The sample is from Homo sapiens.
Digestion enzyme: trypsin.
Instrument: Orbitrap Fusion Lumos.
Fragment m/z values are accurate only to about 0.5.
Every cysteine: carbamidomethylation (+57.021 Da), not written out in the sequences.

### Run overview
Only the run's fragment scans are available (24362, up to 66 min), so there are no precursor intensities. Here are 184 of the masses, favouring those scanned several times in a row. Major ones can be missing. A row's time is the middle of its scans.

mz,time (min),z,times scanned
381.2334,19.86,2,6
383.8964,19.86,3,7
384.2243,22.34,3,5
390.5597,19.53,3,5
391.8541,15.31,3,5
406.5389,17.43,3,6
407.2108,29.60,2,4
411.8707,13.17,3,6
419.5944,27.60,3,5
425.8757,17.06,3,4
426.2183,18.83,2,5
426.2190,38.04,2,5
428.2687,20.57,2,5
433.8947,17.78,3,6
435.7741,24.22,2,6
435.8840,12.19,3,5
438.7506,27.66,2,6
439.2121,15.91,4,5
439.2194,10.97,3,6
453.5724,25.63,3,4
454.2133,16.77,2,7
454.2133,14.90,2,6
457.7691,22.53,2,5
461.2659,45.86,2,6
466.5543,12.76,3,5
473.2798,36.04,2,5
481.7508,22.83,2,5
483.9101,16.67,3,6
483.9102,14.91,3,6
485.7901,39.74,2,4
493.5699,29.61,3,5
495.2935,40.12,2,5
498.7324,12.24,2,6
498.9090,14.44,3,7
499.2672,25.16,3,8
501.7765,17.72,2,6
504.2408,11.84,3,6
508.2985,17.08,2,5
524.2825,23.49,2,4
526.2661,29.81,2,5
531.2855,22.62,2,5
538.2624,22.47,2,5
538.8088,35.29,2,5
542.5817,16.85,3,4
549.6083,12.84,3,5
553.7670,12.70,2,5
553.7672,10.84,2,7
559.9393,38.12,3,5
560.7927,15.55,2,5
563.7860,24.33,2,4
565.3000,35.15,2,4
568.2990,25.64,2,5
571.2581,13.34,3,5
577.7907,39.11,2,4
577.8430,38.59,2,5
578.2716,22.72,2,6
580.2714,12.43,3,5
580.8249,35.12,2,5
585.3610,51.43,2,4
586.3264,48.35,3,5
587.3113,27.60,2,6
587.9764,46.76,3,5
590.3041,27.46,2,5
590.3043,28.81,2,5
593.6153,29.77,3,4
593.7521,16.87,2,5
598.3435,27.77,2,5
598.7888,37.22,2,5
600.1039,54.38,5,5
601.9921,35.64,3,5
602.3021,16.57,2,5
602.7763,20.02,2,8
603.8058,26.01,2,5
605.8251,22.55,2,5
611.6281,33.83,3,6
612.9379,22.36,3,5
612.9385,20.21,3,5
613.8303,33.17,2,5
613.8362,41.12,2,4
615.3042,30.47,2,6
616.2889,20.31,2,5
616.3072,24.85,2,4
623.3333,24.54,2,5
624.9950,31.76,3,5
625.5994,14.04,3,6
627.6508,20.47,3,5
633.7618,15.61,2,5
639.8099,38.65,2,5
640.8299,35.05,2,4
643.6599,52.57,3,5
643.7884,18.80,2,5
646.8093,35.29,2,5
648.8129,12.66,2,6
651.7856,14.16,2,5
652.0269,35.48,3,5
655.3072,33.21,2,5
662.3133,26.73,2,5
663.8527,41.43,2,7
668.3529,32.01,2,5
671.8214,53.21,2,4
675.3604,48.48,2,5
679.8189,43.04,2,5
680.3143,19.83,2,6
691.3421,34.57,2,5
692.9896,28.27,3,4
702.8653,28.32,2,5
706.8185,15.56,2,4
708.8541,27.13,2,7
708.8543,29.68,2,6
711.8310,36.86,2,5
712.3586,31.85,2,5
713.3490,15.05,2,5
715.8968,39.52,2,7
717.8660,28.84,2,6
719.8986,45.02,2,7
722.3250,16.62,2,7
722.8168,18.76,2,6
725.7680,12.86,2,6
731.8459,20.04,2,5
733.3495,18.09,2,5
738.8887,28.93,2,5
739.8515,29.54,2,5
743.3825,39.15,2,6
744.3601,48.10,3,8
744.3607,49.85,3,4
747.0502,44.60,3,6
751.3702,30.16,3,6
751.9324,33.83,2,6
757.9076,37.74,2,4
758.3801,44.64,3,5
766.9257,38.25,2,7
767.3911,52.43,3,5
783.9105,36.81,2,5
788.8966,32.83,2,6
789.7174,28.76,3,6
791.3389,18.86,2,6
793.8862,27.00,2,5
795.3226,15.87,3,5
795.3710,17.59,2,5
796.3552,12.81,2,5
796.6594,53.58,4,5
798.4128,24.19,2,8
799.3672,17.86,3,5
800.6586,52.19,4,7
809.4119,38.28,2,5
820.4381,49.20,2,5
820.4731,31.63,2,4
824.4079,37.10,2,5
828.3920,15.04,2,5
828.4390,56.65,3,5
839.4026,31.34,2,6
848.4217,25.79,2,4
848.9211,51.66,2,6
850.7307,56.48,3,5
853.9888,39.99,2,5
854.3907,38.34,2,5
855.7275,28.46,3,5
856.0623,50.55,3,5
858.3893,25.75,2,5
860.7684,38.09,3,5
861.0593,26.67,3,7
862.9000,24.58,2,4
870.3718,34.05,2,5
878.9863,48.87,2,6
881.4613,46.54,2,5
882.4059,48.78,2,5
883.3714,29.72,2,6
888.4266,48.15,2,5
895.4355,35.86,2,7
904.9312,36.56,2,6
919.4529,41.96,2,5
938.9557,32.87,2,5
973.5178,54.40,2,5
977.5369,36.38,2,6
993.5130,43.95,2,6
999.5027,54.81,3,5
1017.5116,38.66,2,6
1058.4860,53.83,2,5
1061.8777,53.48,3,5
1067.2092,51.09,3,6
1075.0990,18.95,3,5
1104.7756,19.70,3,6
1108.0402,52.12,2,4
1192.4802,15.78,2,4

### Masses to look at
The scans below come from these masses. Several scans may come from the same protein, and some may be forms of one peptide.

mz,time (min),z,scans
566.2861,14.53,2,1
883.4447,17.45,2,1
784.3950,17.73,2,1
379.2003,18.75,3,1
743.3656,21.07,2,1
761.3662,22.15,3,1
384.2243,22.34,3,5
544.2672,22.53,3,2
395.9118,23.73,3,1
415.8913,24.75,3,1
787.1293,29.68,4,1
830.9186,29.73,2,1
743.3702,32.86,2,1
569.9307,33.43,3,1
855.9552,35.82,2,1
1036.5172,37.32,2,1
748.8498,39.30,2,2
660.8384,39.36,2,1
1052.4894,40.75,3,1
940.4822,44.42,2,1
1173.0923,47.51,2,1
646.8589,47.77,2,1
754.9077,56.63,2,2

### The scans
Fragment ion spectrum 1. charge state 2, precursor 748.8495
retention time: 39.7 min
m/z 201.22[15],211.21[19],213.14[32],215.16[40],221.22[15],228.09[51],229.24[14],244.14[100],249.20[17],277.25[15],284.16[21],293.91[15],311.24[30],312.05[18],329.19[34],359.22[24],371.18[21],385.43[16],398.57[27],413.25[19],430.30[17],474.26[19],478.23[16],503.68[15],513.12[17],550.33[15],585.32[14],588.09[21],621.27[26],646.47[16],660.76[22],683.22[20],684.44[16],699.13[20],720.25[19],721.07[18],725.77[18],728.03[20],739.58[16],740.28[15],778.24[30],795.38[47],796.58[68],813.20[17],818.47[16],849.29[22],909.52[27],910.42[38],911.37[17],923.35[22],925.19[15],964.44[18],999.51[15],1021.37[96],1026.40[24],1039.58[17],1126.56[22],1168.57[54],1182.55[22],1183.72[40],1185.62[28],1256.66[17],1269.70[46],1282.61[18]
Assigned peaks: 244.14 y2 | 359.22 y3 | 474.26 y4 | 621.27 y5 | 720.25 y6 | 849.29 y7 | 964.44 y8 | 1021.37 y9 | 1168.57 y10 | 1269.70 y11 | 228.09 b2 | 329.19 b3 | 311.24 b3-18
Peptide call: LNTFGDEVFN[Deamidated]DPK, 99%

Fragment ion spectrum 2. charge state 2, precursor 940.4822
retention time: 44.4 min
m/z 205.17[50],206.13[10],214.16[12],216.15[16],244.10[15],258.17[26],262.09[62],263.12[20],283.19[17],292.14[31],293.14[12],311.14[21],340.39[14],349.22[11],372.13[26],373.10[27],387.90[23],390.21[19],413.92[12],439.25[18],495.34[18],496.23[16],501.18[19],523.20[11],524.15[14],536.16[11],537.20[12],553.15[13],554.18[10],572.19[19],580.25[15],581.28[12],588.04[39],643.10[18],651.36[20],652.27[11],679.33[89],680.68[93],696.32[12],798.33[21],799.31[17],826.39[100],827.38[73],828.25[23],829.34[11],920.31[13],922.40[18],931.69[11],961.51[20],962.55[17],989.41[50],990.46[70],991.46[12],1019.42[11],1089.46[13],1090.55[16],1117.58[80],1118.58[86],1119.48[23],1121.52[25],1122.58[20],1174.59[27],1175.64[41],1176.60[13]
Assigned peaks: 258.17 b2 | 501.18 b4 | 990.46 b8 | 1118.58 b10 | 1175.64 b11 | 588.04 b5 or b11^2 | 931.69 parent-18^2 | 991.46 b8+i | 1119.48 b10+i | 1176.60 b11+i
Peptide call: KEQDSWSEAGGILFKGK, 95%

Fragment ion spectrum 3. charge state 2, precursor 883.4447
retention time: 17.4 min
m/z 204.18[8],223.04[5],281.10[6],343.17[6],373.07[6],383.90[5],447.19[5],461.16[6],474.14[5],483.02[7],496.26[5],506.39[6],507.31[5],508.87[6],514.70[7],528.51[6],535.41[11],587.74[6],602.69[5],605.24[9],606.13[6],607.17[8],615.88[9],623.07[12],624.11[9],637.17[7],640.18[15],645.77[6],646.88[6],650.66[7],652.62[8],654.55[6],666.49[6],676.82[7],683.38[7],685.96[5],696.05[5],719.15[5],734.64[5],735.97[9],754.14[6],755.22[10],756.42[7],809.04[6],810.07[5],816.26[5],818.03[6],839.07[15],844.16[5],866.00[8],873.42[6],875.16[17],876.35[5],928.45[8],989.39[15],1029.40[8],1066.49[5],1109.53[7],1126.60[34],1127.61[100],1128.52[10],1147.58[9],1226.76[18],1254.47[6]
Assigned peaks: 343.17 y3 | 683.38 y7 | 928.45 y10 | 1029.40 y11 | 1126.60 y12 | 640.18 b7 | 1109.53 y12-17 | 623.07 b7-17 | 719.15 b8-18 | 1066.49 b12-17
Peptide call: GPGNSQVPTSSAPAATPAR, 90%

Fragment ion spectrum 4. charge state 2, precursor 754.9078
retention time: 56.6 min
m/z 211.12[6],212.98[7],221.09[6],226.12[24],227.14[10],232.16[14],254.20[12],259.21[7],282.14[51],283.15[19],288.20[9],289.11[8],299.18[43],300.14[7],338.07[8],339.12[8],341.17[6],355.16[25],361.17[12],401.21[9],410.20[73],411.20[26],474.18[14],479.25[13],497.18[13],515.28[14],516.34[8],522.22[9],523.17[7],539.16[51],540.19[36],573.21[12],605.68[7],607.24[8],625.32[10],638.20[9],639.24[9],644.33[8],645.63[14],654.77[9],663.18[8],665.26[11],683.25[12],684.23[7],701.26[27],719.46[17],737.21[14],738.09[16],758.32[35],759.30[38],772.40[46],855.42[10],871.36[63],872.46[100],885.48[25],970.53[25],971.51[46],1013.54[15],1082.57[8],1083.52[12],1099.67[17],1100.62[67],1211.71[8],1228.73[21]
Assigned peaks: 539.16 y5 | 1099.67 y10 | 607.24 y11^2 | 226.12 b2 | 410.20 b4 | 855.42 b8 | 970.53 b9 | 254.20 y2-18 | 1082.57 y10-17 | 701.26 b7-17 | 522.22 y5-17 or y9^2 | 411.20 b4+i
Peptide call: KPALGNHHDPAVPR, 90%

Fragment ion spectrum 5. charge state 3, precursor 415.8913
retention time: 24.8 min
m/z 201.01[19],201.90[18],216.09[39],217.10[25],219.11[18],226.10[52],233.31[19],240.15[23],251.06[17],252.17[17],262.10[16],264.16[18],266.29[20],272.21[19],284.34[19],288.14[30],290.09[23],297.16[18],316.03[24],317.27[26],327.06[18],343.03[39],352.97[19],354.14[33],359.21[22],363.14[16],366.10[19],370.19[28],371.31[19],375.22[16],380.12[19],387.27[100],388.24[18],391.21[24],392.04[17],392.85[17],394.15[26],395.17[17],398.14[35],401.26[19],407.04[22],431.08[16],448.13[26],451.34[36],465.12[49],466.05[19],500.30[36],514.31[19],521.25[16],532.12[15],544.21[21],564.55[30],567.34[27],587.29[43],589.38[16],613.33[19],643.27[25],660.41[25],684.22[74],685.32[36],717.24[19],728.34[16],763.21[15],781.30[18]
Assigned peaks: 290.09 y2 | 387.27 y3 | 500.30 y4 | 587.29 y5 | 684.22 y6 | 343.03 y6^2 | 391.21 y7^2 | 240.15 b3 | 465.12 b5 | 370.19 y3-17 | 728.34 b8-18 | 388.24 y3+i | 466.05 b5+i | 685.32 y6+i
Peptide call: APAPQPPSLPDR, 99%

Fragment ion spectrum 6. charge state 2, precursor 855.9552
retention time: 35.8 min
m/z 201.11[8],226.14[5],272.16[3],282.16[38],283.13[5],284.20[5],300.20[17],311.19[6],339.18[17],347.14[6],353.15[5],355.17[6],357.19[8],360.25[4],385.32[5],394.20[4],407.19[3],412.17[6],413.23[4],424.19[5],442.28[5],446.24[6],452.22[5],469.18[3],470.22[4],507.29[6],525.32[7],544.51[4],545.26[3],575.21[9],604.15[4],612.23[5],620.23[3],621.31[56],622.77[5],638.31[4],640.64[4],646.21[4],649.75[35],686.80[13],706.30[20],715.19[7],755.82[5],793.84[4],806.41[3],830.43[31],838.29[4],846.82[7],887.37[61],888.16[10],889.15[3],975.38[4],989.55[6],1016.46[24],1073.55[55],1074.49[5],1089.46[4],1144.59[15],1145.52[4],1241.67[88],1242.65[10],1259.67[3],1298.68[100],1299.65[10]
Assigned peaks: 347.14 y3 | 446.24 y4 | 575.21 y5 | 646.21 y6 | 830.43 y8 | 887.37 y9 | 1016.46 y10 | 1073.55 y11 | 1144.59 y12 | 1241.67 y13 | 621.31 y13^2 | 1298.68 y14 | 649.75 y14^2 | 706.30 y15^2 | 201.11 b2 | 300.20 b3 | 413.23 b4 | 470.22 b5 | 638.31 b7 | 282.16 b3-18 | 452.22 b5-18 | 806.41 b9-18 | 272.16 a3 | 385.32 a4 | 442.28 a5 | 1074.49 y11+i | 1145.52 y12+i | 1242.65 y13+i | 1299.65 y14+i
Peptide call: LSVLGPAGEGPSAEVTAR, 99%

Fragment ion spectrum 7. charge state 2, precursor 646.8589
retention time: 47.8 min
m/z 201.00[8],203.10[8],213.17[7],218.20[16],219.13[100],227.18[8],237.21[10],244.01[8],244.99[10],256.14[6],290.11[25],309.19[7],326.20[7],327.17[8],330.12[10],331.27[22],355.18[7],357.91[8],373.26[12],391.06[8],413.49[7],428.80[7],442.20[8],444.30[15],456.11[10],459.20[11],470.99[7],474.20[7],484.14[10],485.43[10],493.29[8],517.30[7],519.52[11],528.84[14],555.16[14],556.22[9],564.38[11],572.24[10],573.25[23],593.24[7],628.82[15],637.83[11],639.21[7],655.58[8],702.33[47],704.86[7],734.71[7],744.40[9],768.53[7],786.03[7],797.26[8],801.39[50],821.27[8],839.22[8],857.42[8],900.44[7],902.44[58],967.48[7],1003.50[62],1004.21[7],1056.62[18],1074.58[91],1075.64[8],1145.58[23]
Assigned peaks: 218.20 y2 | 331.27 y3 | 444.30 y4 | 702.33 y6 | 801.39 y7 | 902.44 y8 | 1003.50 y9 | 1074.58 y10 | 1145.58 y11 | 219.13 b2 | 290.11 b3 | 391.06 b4 | 1056.62 y10-18 | 564.38 y11-18^2 | 373.26 b4-18 | 474.20 b5-18 | 821.27 a8 | 201.00 b2-18 or y2-17 | 573.25 y5 or b6-18 | 637.83 parent-18^2
Peptide call: FAATTVEEILAK, 99%

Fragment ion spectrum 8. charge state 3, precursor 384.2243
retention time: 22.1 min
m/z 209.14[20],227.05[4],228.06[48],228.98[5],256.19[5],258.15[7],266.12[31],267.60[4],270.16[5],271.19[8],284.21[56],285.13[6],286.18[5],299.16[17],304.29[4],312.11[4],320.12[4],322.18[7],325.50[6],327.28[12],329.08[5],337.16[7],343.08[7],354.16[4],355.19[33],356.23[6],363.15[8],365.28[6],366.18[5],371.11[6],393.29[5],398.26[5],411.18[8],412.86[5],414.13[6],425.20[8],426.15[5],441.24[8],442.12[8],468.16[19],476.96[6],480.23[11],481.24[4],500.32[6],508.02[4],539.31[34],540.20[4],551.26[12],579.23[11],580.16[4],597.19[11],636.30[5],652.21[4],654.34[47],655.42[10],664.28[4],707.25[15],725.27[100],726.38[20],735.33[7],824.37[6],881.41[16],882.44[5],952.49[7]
Assigned peaks: 725.27 y7 | 363.15 y7^2 | 824.37 y8 | 412.86 y8^2 | 327.28 b4 | 539.31 b6 | 636.30 b7 | 707.25 b8 | 299.16 a4 | 480.23 b11-18^2 or b11-17^2 | 726.38 y7+i
Peptide call: APASVLPAATPR, 98%

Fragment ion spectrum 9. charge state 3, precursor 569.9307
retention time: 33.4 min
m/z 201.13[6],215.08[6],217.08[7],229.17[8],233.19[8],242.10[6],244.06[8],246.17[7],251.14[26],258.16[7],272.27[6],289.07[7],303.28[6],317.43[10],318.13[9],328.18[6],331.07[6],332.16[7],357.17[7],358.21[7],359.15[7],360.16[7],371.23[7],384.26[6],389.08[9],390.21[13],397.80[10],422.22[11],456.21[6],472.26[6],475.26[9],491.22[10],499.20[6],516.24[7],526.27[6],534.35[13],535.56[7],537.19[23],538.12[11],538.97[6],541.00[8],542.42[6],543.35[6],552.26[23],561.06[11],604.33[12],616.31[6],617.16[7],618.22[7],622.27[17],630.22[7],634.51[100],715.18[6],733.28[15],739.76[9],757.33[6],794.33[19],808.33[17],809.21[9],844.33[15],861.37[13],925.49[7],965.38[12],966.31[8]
Assigned peaks: 303.28 y2 | 390.21 y3 | 537.19 y4 | 634.51 y5 | 794.33 y6 | 397.80 y6^2 | 965.38 y8 | 242.10 b3 | 357.17 b4 | 630.22 b7 | 616.31 y5-18 | 538.12 y4+i | 966.31 y8+i
Peptide call: AGIDGESIGNCPFSQR, 99%

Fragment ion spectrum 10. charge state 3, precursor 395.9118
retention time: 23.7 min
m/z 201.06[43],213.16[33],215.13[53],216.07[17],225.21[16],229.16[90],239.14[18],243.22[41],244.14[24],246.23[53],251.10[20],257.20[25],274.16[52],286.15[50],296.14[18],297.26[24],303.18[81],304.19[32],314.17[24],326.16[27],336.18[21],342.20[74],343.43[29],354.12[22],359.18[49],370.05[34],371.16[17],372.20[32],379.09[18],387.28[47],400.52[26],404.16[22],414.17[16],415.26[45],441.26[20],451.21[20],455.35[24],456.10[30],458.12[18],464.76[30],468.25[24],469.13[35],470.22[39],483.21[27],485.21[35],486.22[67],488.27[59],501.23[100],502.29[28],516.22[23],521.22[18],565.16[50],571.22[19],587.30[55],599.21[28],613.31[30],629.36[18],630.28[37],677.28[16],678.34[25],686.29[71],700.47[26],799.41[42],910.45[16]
Assigned peaks: 486.22 y9^2 | 215.13 b2 | 314.17 b3 | 571.22 b6 | 686.29 b7 | 296.14 b3-18 | 286.15 b6^2 or a3
Peptide call: TIVSIGDPKKK, 65%

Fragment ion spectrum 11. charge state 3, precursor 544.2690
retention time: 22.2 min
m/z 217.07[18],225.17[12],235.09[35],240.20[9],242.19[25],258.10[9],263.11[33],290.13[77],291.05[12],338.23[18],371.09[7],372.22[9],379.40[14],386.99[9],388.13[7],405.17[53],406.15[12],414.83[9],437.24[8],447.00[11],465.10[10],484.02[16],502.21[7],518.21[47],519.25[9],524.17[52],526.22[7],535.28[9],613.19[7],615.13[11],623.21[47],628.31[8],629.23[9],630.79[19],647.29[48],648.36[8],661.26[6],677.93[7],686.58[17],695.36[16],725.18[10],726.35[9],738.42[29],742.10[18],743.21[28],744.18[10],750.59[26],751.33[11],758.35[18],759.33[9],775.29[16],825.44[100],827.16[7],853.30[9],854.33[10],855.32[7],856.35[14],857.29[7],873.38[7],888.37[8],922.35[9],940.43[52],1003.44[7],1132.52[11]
Assigned peaks: 725.18 y6 | 856.35 y7 | 372.22 y9^3 | 258.10 b2 | 405.17 b3 | 518.21 b4 | 775.29 b6 | 1003.44 b8 | 502.21 b8^2 | 623.21 b10^2 | 629.23 b5-17 | 888.37 b7-18 | 386.99 y3 or b3-18 | 406.15 b3+i | 519.25 b4+i | 857.29 y7+i
Peptide call: QEM[Oxidation]LKEMPLQDPR, 75%; alternatively QEMLKEM[Oxidation]PLQDPR, 20%
Too few site-determining ions to place the modification firmly.

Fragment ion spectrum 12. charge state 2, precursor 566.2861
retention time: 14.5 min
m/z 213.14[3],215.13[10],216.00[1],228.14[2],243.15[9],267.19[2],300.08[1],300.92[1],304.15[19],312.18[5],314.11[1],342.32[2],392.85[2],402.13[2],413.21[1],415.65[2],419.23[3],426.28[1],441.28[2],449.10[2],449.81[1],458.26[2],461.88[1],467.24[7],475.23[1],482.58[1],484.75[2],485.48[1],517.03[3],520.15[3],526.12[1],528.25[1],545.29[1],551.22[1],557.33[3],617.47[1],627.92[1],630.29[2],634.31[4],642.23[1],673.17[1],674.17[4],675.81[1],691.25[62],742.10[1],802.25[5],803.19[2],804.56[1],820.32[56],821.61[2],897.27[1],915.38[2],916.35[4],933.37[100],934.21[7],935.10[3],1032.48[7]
Assigned peaks: 312.18 y2 | 520.15 y4 | 933.37 y8 | 467.24 y8^2 | 820.32 b8 | 916.35 y8-17 | 802.25 b8-18 | 557.33 parent-18^2 | 934.21 y8+i
Peptide call: [Gln->pyro-Glu]-QSTQLAAHHR, 85%

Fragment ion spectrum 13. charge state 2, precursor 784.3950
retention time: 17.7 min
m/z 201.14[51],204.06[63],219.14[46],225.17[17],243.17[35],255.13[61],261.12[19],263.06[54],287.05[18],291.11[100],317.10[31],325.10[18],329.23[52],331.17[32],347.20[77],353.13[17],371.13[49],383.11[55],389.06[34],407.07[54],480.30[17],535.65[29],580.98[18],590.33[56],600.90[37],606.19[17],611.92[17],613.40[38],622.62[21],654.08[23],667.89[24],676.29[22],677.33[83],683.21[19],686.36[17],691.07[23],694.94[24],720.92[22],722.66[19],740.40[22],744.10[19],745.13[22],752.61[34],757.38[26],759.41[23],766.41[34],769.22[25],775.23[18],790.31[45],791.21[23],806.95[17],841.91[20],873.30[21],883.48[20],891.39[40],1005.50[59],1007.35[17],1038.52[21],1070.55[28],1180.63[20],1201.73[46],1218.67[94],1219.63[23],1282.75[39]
Assigned peaks: 677.33 y5 | 790.31 y6 | 1005.50 y8 | 201.14 b2 | 891.39 b8 | 1038.52 b9 | 873.30 b8-18 | 775.23 parent-18^2 | 791.21 y6+i
Peptide call: SIM[Oxidation]QSQSLM[Oxidation]LELR, 90%

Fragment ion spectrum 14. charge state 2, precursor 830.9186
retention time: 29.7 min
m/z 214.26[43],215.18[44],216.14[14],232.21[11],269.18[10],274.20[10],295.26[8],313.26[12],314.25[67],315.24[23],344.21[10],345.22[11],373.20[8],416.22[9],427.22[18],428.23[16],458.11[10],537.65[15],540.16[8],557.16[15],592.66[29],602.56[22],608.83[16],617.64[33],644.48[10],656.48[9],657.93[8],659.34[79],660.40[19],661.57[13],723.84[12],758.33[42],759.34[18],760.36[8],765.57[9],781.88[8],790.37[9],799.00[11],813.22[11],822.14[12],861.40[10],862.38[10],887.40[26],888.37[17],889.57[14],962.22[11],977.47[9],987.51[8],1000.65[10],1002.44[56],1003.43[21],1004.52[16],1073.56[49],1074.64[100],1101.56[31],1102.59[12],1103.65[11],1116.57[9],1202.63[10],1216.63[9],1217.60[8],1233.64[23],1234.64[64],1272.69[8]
Assigned peaks: 659.34 y5 | 274.20 b3 | 345.22 b4 | 557.16 b6 | 1002.44 b10 | 1202.63 b12-18 | 416.22 a5 | 822.14 parent-18^2 | 660.40 y5+i
Peptide call: SSVAVLTQESFAEHR, 45%; alternatively DVVICPDASLEDAKK at M+1, 15%
The fragments do not clearly separate these candidates.

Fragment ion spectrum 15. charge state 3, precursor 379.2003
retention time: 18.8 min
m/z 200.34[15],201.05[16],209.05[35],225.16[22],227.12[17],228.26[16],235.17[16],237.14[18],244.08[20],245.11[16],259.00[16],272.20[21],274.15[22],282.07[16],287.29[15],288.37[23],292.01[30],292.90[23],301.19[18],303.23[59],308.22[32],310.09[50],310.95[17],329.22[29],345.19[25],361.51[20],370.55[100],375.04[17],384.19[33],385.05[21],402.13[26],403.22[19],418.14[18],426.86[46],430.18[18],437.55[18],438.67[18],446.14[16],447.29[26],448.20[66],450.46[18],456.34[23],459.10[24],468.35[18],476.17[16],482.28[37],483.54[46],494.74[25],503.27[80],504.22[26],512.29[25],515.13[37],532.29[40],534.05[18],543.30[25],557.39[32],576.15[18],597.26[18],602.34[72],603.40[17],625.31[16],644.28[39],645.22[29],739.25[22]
Assigned peaks: 515.13 y4 | 602.34 y5 | 345.19 y6^2 | 459.10 y8^2 | 447.29 b4 | 534.05 b5 | 384.19 y3-18 | 201.05 b2-18 | 402.13 y3 or y7^2 | 603.40 y5+i
Peptide call: AFNNSSILNR, 99%

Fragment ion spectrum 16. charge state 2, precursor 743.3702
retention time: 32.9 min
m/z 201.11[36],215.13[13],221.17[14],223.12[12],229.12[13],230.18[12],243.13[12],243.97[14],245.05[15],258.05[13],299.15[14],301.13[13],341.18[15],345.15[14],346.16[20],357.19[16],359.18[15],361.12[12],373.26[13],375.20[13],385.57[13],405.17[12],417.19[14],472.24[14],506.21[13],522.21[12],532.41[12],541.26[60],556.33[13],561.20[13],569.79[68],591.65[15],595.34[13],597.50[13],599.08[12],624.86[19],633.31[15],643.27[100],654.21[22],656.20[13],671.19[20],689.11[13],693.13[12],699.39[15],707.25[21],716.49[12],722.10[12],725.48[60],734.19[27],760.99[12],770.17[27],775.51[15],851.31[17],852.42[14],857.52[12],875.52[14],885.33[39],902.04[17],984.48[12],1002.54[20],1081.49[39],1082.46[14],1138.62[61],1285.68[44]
Assigned peaks: 375.20 y3 | 633.31 y5 | 770.17 y6 | 885.33 y7 | 984.48 y8 | 1081.49 y9 | 541.26 y9^2 | 1138.62 y10 | 569.79 y10^2 | 1285.68 y11 | 643.27 y11^2 | 201.11 b2 | 405.17 b4 | 716.49 b7 | 245.05 y2-17 | 357.19 y3-18 | 1082.46 y9+i
Peptide call: SLFGPVDHEELSR, 99%

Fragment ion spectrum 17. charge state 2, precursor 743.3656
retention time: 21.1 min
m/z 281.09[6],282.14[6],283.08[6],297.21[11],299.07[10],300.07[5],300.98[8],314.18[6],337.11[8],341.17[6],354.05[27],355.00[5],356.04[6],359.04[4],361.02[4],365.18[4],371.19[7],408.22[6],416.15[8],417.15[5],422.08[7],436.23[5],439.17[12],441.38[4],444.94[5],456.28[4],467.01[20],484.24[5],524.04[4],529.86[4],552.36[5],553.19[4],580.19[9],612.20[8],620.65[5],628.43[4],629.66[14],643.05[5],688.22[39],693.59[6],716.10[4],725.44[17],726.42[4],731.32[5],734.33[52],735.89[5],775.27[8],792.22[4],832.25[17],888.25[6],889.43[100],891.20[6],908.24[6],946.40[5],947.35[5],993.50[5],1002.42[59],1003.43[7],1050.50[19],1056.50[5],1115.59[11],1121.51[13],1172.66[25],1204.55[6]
Assigned peaks: 688.22 y7 | 775.27 y8 | 832.25 y9 | 889.43 y10 | 1002.42 y11 | 1115.59 y12 | 1172.66 y13 | 314.18 b3 | 371.19 b4 | 484.24 b5 | 299.07 y3-18 | 297.21 b3-17 | 354.05 b4-17 | 467.01 b5-17 | 580.19 b6-17 | 456.28 a5 | 734.33 parent-18^2 | 355.00 b4-17+i | 1003.43 y11+i
Peptide call: QGQGLLGGSPGCGAAR, 90%

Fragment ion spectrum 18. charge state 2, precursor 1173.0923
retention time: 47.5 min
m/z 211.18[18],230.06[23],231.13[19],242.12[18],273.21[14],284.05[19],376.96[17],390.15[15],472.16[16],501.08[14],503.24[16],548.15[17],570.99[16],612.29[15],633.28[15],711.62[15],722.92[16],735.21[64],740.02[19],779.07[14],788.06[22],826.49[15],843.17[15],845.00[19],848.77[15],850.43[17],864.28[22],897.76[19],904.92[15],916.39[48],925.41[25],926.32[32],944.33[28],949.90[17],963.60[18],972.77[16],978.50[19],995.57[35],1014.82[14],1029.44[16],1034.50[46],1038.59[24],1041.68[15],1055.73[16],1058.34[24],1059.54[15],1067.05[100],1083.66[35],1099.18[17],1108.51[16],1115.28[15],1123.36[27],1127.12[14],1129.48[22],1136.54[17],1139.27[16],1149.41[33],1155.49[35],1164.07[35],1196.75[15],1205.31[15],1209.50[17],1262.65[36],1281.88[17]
Assigned peaks: 735.21 y6 | 864.28 y7 | 1034.50 y9 | 1149.41 y10 | 1262.65 y11 | 925.41 y16^2 | 1038.59 y18^2 | 1067.05 y19^2 | 1083.66 b10 | 1196.75 b11 | 242.12 a3 | 1164.07 parent-18^2
Peptide call: VLGPELSSYHLDGLEPATQYR, 90%

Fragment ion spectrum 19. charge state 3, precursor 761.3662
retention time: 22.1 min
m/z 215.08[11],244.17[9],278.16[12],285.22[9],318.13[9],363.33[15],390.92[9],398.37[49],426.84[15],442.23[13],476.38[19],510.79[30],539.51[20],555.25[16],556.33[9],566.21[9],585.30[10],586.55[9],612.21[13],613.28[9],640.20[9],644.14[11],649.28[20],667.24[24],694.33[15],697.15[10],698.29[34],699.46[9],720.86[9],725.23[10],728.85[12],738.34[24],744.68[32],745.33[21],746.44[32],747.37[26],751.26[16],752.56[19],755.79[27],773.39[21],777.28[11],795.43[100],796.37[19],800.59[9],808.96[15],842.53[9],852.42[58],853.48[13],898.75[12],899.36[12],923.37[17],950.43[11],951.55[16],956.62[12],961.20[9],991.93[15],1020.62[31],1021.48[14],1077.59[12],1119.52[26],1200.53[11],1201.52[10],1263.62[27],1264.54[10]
Assigned peaks: 285.22 y5^2 | 442.23 y8^2 | 744.68 y16^2 | 795.43 b9 | 398.37 b9^2 | 852.42 b10 | 426.84 b10^2 | 923.37 b11 | 1020.62 b12 | 510.79 b12^2 | 1077.59 b13 | 539.51 b13^2 | 738.34 y7-17 | 698.29 y6 or b8 | 796.37 b9+i | 853.48 b10+i | 1021.48 b12+i
Peptide call: GPM[Oxidation]GPKGGPGAPGAPGPKGESGDYK, 85%

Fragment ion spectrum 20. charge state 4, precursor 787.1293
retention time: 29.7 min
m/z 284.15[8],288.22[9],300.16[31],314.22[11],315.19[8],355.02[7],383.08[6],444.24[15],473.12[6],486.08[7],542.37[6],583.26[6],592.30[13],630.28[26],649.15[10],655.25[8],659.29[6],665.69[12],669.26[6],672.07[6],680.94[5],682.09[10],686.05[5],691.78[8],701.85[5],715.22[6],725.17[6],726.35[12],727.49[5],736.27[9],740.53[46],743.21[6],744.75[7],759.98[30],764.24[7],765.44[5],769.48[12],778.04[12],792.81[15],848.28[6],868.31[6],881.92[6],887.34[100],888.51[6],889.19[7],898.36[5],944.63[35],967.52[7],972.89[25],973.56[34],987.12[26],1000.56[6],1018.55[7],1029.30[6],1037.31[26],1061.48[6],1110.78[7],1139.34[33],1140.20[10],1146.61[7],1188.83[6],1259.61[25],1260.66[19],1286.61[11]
Assigned peaks: 288.22 y2 | 680.94 y12^2 | 542.37 b6 | 726.35 y7-17 | 1286.61 y11-17 | 300.16 b3-17 | 727.49 y7-17+i
Peptide call: NMAPGAVCSPGESKELGVGQMDWGNNLGLR at M+1, 40%

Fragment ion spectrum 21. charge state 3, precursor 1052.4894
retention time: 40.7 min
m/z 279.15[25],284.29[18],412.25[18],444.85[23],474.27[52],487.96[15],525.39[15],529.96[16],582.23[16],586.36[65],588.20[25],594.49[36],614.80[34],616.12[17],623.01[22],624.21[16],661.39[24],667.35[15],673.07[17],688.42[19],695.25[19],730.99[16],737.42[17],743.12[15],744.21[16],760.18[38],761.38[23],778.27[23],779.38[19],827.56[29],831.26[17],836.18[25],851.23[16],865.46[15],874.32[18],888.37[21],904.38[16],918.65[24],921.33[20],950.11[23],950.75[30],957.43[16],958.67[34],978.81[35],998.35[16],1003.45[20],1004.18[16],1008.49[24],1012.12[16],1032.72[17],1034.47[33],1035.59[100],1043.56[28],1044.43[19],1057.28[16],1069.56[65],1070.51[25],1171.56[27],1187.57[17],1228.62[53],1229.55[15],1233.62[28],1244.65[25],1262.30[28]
Assigned peaks: 778.27 y6 | 474.27 y8^2 | 1171.56 y11 | 586.36 y11^2 | 1228.62 y12 | 614.80 y12^2 | 744.21 y14^2
Peptide call: LFPEFDDSDYDEVPEEGPGAPARVM[Oxidation]TKK, 60%

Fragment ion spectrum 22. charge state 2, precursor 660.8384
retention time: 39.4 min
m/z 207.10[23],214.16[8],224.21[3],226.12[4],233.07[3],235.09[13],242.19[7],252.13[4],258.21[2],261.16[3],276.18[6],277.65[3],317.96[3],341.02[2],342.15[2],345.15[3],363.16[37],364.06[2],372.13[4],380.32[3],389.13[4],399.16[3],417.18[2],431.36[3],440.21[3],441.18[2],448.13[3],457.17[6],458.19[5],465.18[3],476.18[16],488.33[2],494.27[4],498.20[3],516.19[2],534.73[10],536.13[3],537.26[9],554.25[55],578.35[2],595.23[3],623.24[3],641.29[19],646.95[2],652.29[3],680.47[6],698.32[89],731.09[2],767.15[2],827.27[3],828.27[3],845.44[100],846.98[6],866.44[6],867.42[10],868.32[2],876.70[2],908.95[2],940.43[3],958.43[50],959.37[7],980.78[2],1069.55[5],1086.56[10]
Assigned peaks: 698.32 y6 | 845.44 y7 | 958.43 y8 | 363.16 b3 | 476.18 b4 | 623.24 b5 | 827.27 y7-18 | 940.43 y8-18 | 345.15 b3-18 | 866.44 a8 | 364.06 b3+i | 959.37 y8+i
Peptide call: KYALFSPSDHR, 70%

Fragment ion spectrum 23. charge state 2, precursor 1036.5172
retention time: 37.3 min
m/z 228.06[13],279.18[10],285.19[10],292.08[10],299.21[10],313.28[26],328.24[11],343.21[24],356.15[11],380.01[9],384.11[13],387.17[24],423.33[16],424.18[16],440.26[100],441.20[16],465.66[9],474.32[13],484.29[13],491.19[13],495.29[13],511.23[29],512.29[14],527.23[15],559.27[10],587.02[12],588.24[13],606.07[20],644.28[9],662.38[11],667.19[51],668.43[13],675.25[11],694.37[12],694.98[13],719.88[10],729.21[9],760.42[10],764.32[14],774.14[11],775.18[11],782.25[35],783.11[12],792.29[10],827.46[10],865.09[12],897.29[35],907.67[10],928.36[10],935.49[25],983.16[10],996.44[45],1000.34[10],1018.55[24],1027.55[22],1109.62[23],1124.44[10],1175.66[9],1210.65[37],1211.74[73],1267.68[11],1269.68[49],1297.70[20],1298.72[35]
Assigned peaks: 343.21 y3 | 440.26 y4 | 511.23 y5 | 667.19 y7 | 782.25 y8 | 897.29 y9 | 996.44 y10 | 1109.62 y11 | 1269.68 y12 | 313.28 b3 | 384.11 b4 | 441.20 b5 | 512.29 b6 | 675.25 b7 | 1175.66 b11 | 228.06 y2-18 | 764.32 y8-18 | 424.18 b5-17 | 495.29 b6-17 | 285.19 a3 | 356.15 a4 | 484.29 a6 | 935.49 a9 or y18-18^2 | 1027.55 parent-18^2 | 783.11 y8+i
Peptide call: LAQAGAYQCIVDN[Deamidated]GVAPPAR, 95%

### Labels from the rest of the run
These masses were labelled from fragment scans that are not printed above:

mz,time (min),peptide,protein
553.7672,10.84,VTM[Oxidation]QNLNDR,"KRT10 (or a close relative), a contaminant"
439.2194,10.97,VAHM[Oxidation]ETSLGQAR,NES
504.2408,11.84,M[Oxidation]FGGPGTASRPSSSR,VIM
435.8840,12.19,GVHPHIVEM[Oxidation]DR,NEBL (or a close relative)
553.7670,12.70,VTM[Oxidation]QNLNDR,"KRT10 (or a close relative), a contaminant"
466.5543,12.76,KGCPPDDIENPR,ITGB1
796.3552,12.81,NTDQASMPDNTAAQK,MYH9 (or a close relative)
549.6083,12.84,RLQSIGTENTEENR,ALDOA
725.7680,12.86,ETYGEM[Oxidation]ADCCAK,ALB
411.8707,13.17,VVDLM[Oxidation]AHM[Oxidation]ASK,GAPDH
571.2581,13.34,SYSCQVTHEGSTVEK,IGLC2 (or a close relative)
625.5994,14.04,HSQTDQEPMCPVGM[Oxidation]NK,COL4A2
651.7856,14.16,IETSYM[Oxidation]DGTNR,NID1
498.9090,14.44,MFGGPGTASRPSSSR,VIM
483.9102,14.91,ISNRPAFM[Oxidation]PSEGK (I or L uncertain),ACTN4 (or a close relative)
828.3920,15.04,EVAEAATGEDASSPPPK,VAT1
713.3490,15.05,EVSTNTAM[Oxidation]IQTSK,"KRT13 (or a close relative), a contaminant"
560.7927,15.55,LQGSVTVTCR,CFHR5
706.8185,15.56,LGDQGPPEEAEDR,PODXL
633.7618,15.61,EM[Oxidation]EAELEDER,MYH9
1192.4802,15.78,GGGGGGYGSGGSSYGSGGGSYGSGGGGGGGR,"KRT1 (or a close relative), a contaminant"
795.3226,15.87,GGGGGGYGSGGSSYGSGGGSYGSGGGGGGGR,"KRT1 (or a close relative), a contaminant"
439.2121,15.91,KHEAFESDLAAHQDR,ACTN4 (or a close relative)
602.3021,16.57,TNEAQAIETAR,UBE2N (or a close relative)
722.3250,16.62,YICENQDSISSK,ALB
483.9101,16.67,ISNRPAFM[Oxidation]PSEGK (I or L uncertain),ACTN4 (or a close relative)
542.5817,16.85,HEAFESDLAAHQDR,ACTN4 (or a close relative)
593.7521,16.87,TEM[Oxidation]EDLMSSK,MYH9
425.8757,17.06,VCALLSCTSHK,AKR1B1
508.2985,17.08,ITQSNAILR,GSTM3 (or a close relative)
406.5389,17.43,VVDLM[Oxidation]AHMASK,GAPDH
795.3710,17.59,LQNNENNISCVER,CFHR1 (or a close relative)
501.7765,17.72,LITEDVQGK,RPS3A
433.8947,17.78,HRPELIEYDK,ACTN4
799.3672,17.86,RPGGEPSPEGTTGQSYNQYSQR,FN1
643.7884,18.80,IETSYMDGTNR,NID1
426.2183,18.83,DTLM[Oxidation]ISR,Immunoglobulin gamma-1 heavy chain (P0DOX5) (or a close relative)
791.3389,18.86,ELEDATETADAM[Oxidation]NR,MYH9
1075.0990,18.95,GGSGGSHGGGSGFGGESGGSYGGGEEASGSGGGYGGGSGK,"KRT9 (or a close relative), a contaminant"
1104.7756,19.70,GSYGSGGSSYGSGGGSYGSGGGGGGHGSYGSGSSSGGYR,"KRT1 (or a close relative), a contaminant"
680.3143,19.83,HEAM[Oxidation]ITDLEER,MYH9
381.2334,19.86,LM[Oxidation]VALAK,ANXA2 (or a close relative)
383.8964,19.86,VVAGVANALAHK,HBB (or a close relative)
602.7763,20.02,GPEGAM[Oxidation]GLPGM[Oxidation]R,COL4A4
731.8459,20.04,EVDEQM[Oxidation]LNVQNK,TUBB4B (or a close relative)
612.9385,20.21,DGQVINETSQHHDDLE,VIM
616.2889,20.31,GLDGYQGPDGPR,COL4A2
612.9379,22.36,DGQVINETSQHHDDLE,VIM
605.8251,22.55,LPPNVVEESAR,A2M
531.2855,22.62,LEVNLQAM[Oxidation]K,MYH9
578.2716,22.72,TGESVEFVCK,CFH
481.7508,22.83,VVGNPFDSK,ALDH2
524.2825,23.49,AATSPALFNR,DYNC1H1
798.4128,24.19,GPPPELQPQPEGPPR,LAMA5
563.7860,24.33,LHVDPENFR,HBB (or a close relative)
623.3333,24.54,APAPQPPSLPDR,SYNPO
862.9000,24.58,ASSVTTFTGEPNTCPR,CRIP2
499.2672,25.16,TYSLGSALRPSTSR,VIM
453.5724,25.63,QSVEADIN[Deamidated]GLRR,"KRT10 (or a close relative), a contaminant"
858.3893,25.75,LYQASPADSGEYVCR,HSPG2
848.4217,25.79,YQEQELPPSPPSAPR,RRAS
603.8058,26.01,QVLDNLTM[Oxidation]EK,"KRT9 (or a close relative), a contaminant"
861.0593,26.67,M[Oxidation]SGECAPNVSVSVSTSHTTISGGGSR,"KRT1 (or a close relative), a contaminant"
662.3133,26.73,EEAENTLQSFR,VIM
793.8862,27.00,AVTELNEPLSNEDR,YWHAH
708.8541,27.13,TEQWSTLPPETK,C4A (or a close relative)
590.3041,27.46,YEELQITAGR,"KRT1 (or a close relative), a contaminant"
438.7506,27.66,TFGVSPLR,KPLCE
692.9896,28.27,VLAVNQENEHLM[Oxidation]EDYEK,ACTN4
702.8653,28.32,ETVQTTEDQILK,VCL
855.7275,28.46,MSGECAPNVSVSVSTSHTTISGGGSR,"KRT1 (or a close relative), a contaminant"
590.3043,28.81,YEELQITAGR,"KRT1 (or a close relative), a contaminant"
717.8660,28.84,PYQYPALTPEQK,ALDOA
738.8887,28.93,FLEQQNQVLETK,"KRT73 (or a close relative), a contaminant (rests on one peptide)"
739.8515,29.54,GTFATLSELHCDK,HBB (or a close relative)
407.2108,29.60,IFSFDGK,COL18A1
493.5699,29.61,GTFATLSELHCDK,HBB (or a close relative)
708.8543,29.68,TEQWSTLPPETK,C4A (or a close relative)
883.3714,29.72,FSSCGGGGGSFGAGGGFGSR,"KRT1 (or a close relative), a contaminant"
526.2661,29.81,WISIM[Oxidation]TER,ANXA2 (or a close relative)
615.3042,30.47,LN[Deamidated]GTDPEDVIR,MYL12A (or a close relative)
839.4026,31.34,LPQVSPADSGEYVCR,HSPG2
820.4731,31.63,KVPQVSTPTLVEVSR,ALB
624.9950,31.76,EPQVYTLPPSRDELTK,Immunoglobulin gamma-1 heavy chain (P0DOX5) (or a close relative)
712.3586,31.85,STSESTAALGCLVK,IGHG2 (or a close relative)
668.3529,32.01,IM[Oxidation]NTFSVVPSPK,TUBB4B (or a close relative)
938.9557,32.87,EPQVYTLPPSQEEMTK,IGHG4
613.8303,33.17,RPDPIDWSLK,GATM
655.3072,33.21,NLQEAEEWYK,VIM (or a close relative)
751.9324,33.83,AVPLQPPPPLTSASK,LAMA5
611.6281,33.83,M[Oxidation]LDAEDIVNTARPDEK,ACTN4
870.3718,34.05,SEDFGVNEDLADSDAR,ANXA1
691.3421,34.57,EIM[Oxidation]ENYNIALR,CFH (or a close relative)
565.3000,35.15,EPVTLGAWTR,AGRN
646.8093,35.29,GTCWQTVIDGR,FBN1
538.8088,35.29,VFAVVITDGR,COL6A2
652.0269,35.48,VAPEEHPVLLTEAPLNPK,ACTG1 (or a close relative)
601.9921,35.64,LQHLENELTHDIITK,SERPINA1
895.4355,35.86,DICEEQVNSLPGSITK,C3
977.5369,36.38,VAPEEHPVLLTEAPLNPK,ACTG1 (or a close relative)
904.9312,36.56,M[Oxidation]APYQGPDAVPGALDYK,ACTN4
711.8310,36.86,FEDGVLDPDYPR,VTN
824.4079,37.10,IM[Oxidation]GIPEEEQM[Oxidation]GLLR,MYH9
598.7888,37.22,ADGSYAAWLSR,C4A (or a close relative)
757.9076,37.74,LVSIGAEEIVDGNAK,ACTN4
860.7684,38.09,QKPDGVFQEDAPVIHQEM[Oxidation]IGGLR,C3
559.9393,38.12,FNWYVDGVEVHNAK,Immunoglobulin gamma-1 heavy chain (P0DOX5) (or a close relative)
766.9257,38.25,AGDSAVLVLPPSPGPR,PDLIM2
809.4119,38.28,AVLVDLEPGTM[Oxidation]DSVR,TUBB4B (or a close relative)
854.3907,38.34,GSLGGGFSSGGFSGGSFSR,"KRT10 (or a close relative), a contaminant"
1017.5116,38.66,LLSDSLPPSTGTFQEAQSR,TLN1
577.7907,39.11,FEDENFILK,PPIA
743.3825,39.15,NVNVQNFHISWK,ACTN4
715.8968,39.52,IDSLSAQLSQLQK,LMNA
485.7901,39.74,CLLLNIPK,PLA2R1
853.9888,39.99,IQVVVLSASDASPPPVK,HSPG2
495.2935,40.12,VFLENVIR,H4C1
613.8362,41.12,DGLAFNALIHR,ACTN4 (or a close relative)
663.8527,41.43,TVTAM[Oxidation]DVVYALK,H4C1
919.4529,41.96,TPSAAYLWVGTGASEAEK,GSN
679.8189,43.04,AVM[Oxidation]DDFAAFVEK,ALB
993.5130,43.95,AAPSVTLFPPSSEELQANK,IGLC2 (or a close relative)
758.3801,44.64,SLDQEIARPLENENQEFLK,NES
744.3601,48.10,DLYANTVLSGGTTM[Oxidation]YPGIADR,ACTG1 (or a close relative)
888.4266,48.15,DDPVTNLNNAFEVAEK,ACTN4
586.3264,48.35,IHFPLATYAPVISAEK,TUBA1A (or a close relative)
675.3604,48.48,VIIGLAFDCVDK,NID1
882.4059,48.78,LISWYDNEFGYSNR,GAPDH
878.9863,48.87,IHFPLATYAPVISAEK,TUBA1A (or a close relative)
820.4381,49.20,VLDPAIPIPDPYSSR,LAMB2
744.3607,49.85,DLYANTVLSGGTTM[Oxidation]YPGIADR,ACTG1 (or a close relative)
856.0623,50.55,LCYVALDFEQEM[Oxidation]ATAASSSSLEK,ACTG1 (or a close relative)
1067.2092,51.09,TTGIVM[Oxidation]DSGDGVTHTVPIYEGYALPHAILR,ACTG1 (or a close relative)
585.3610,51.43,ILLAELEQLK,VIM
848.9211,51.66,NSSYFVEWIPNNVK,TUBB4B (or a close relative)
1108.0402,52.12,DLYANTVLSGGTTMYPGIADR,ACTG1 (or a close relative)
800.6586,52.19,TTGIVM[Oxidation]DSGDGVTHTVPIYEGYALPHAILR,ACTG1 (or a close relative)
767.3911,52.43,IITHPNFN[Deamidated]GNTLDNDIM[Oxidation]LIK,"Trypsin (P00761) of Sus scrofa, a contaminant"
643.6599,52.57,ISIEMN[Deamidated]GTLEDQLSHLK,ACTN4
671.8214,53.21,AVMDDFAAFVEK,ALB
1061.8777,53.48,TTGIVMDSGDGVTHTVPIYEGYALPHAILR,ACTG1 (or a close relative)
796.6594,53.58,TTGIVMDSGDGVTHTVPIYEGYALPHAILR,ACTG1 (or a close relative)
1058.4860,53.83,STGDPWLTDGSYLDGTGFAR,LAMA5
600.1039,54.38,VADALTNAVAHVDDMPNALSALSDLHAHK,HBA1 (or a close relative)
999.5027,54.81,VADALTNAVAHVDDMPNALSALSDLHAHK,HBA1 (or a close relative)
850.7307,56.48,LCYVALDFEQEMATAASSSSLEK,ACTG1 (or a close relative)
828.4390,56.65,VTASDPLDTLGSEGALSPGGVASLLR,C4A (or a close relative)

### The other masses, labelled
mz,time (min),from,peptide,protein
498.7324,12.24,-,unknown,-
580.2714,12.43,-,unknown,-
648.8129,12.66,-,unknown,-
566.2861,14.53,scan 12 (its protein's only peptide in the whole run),[Gln->pyro-Glu]-QSTQLAAHHR,ZNF517 (rests on one peptide)
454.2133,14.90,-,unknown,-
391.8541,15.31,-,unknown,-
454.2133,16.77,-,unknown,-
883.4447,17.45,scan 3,GPGNSQVPTSSAPAATPAR,DDN
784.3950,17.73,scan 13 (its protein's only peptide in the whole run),SIM[Oxidation]QSQSLM[Oxidation]LELR,C1QTNF1 (rests on one peptide)
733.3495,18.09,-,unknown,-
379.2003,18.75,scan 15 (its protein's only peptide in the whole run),AFNNSSILNR,ZNF492 (or a close relative) (rests on one peptide)
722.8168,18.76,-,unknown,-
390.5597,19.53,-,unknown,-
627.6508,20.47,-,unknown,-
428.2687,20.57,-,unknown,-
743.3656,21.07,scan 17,QGQGLLGGSPGCGAAR,DDN
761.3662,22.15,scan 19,GPM[Oxidation]GPKGGPGAPGAPGPKGESGDYK,C1QB
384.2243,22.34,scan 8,APASVLPAATPR,PRKAR2A
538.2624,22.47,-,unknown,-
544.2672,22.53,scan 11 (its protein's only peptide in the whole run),QEM[Oxidation]LKEMPLQDPR (site uncertain),UQCC3 (rests on one peptide)
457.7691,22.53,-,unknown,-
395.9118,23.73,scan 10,TIVSIGDPKKK (uncertain),"PAK2, if the peptide is right"
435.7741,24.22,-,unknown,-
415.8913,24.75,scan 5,APAPQPPSLPDR,SYNPO
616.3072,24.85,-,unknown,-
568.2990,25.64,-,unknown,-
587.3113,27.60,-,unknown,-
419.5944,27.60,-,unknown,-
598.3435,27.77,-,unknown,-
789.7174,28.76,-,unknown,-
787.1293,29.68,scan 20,NMAPGAVCSPGESKELGVGQMDWGNNLGLR at M+1 (only a guess),"TNKS1BP1, if the peptide is right"
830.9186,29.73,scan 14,SSVAVLTQESFAEHR (only a guess),"HDLBP, if the peptide is right"
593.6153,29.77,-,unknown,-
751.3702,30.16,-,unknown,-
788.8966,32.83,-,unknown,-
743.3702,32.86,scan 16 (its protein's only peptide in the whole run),SLFGPVDHEELSR,CDKN1C (rests on one peptide)
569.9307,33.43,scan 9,AGIDGESIGNCPFSQR,CLIC5
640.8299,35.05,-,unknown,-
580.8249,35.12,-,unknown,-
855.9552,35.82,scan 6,LSVLGPAGEGPSAEVTAR,COL7A1
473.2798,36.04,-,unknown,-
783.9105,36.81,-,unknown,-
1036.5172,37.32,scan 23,LAQAGAYQCIVDN[Deamidated]GVAPPAR,NPHS1
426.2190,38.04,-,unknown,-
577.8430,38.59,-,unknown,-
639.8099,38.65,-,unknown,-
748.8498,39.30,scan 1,LNTFGDEVFN[Deamidated]DPK,LAMC1
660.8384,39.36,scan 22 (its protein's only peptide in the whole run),KYALFSPSDHR (uncertain),"DIS3L2, if the peptide is right (rests on one peptide)"
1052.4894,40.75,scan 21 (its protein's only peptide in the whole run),LFPEFDDSDYDEVPEEGPGAPARVM[Oxidation]TKK (uncertain),"ARAP1, if the peptide is right (rests on one peptide)"
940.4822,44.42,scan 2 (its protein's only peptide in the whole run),KEQDSWSEAGGILFKGK,CHAF1A (rests on one peptide)
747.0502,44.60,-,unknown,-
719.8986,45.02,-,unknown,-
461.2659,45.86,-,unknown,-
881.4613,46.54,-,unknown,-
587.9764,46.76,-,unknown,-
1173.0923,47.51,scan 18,VLGPELSSYHLDGLEPATQYR,COL7A1
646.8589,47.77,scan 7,FAATTVEEILAK,TNKS1BP1
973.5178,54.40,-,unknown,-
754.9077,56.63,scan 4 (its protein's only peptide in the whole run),KPALGNHHDPAVPR,APBB1IP (rests on one peptide)

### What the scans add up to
- Scans 3 and 17: 2 peptides of Dendrin (DDN, O94850). These scans cover residues 245-263 and 289-304 of its 711 residues.
- Scans 6 and 18: 2 peptides of Collagen alpha-1(VII) chain (COL7A1, Q02388). These scans cover residues 911-931 and 934-951 of its 2944 residues.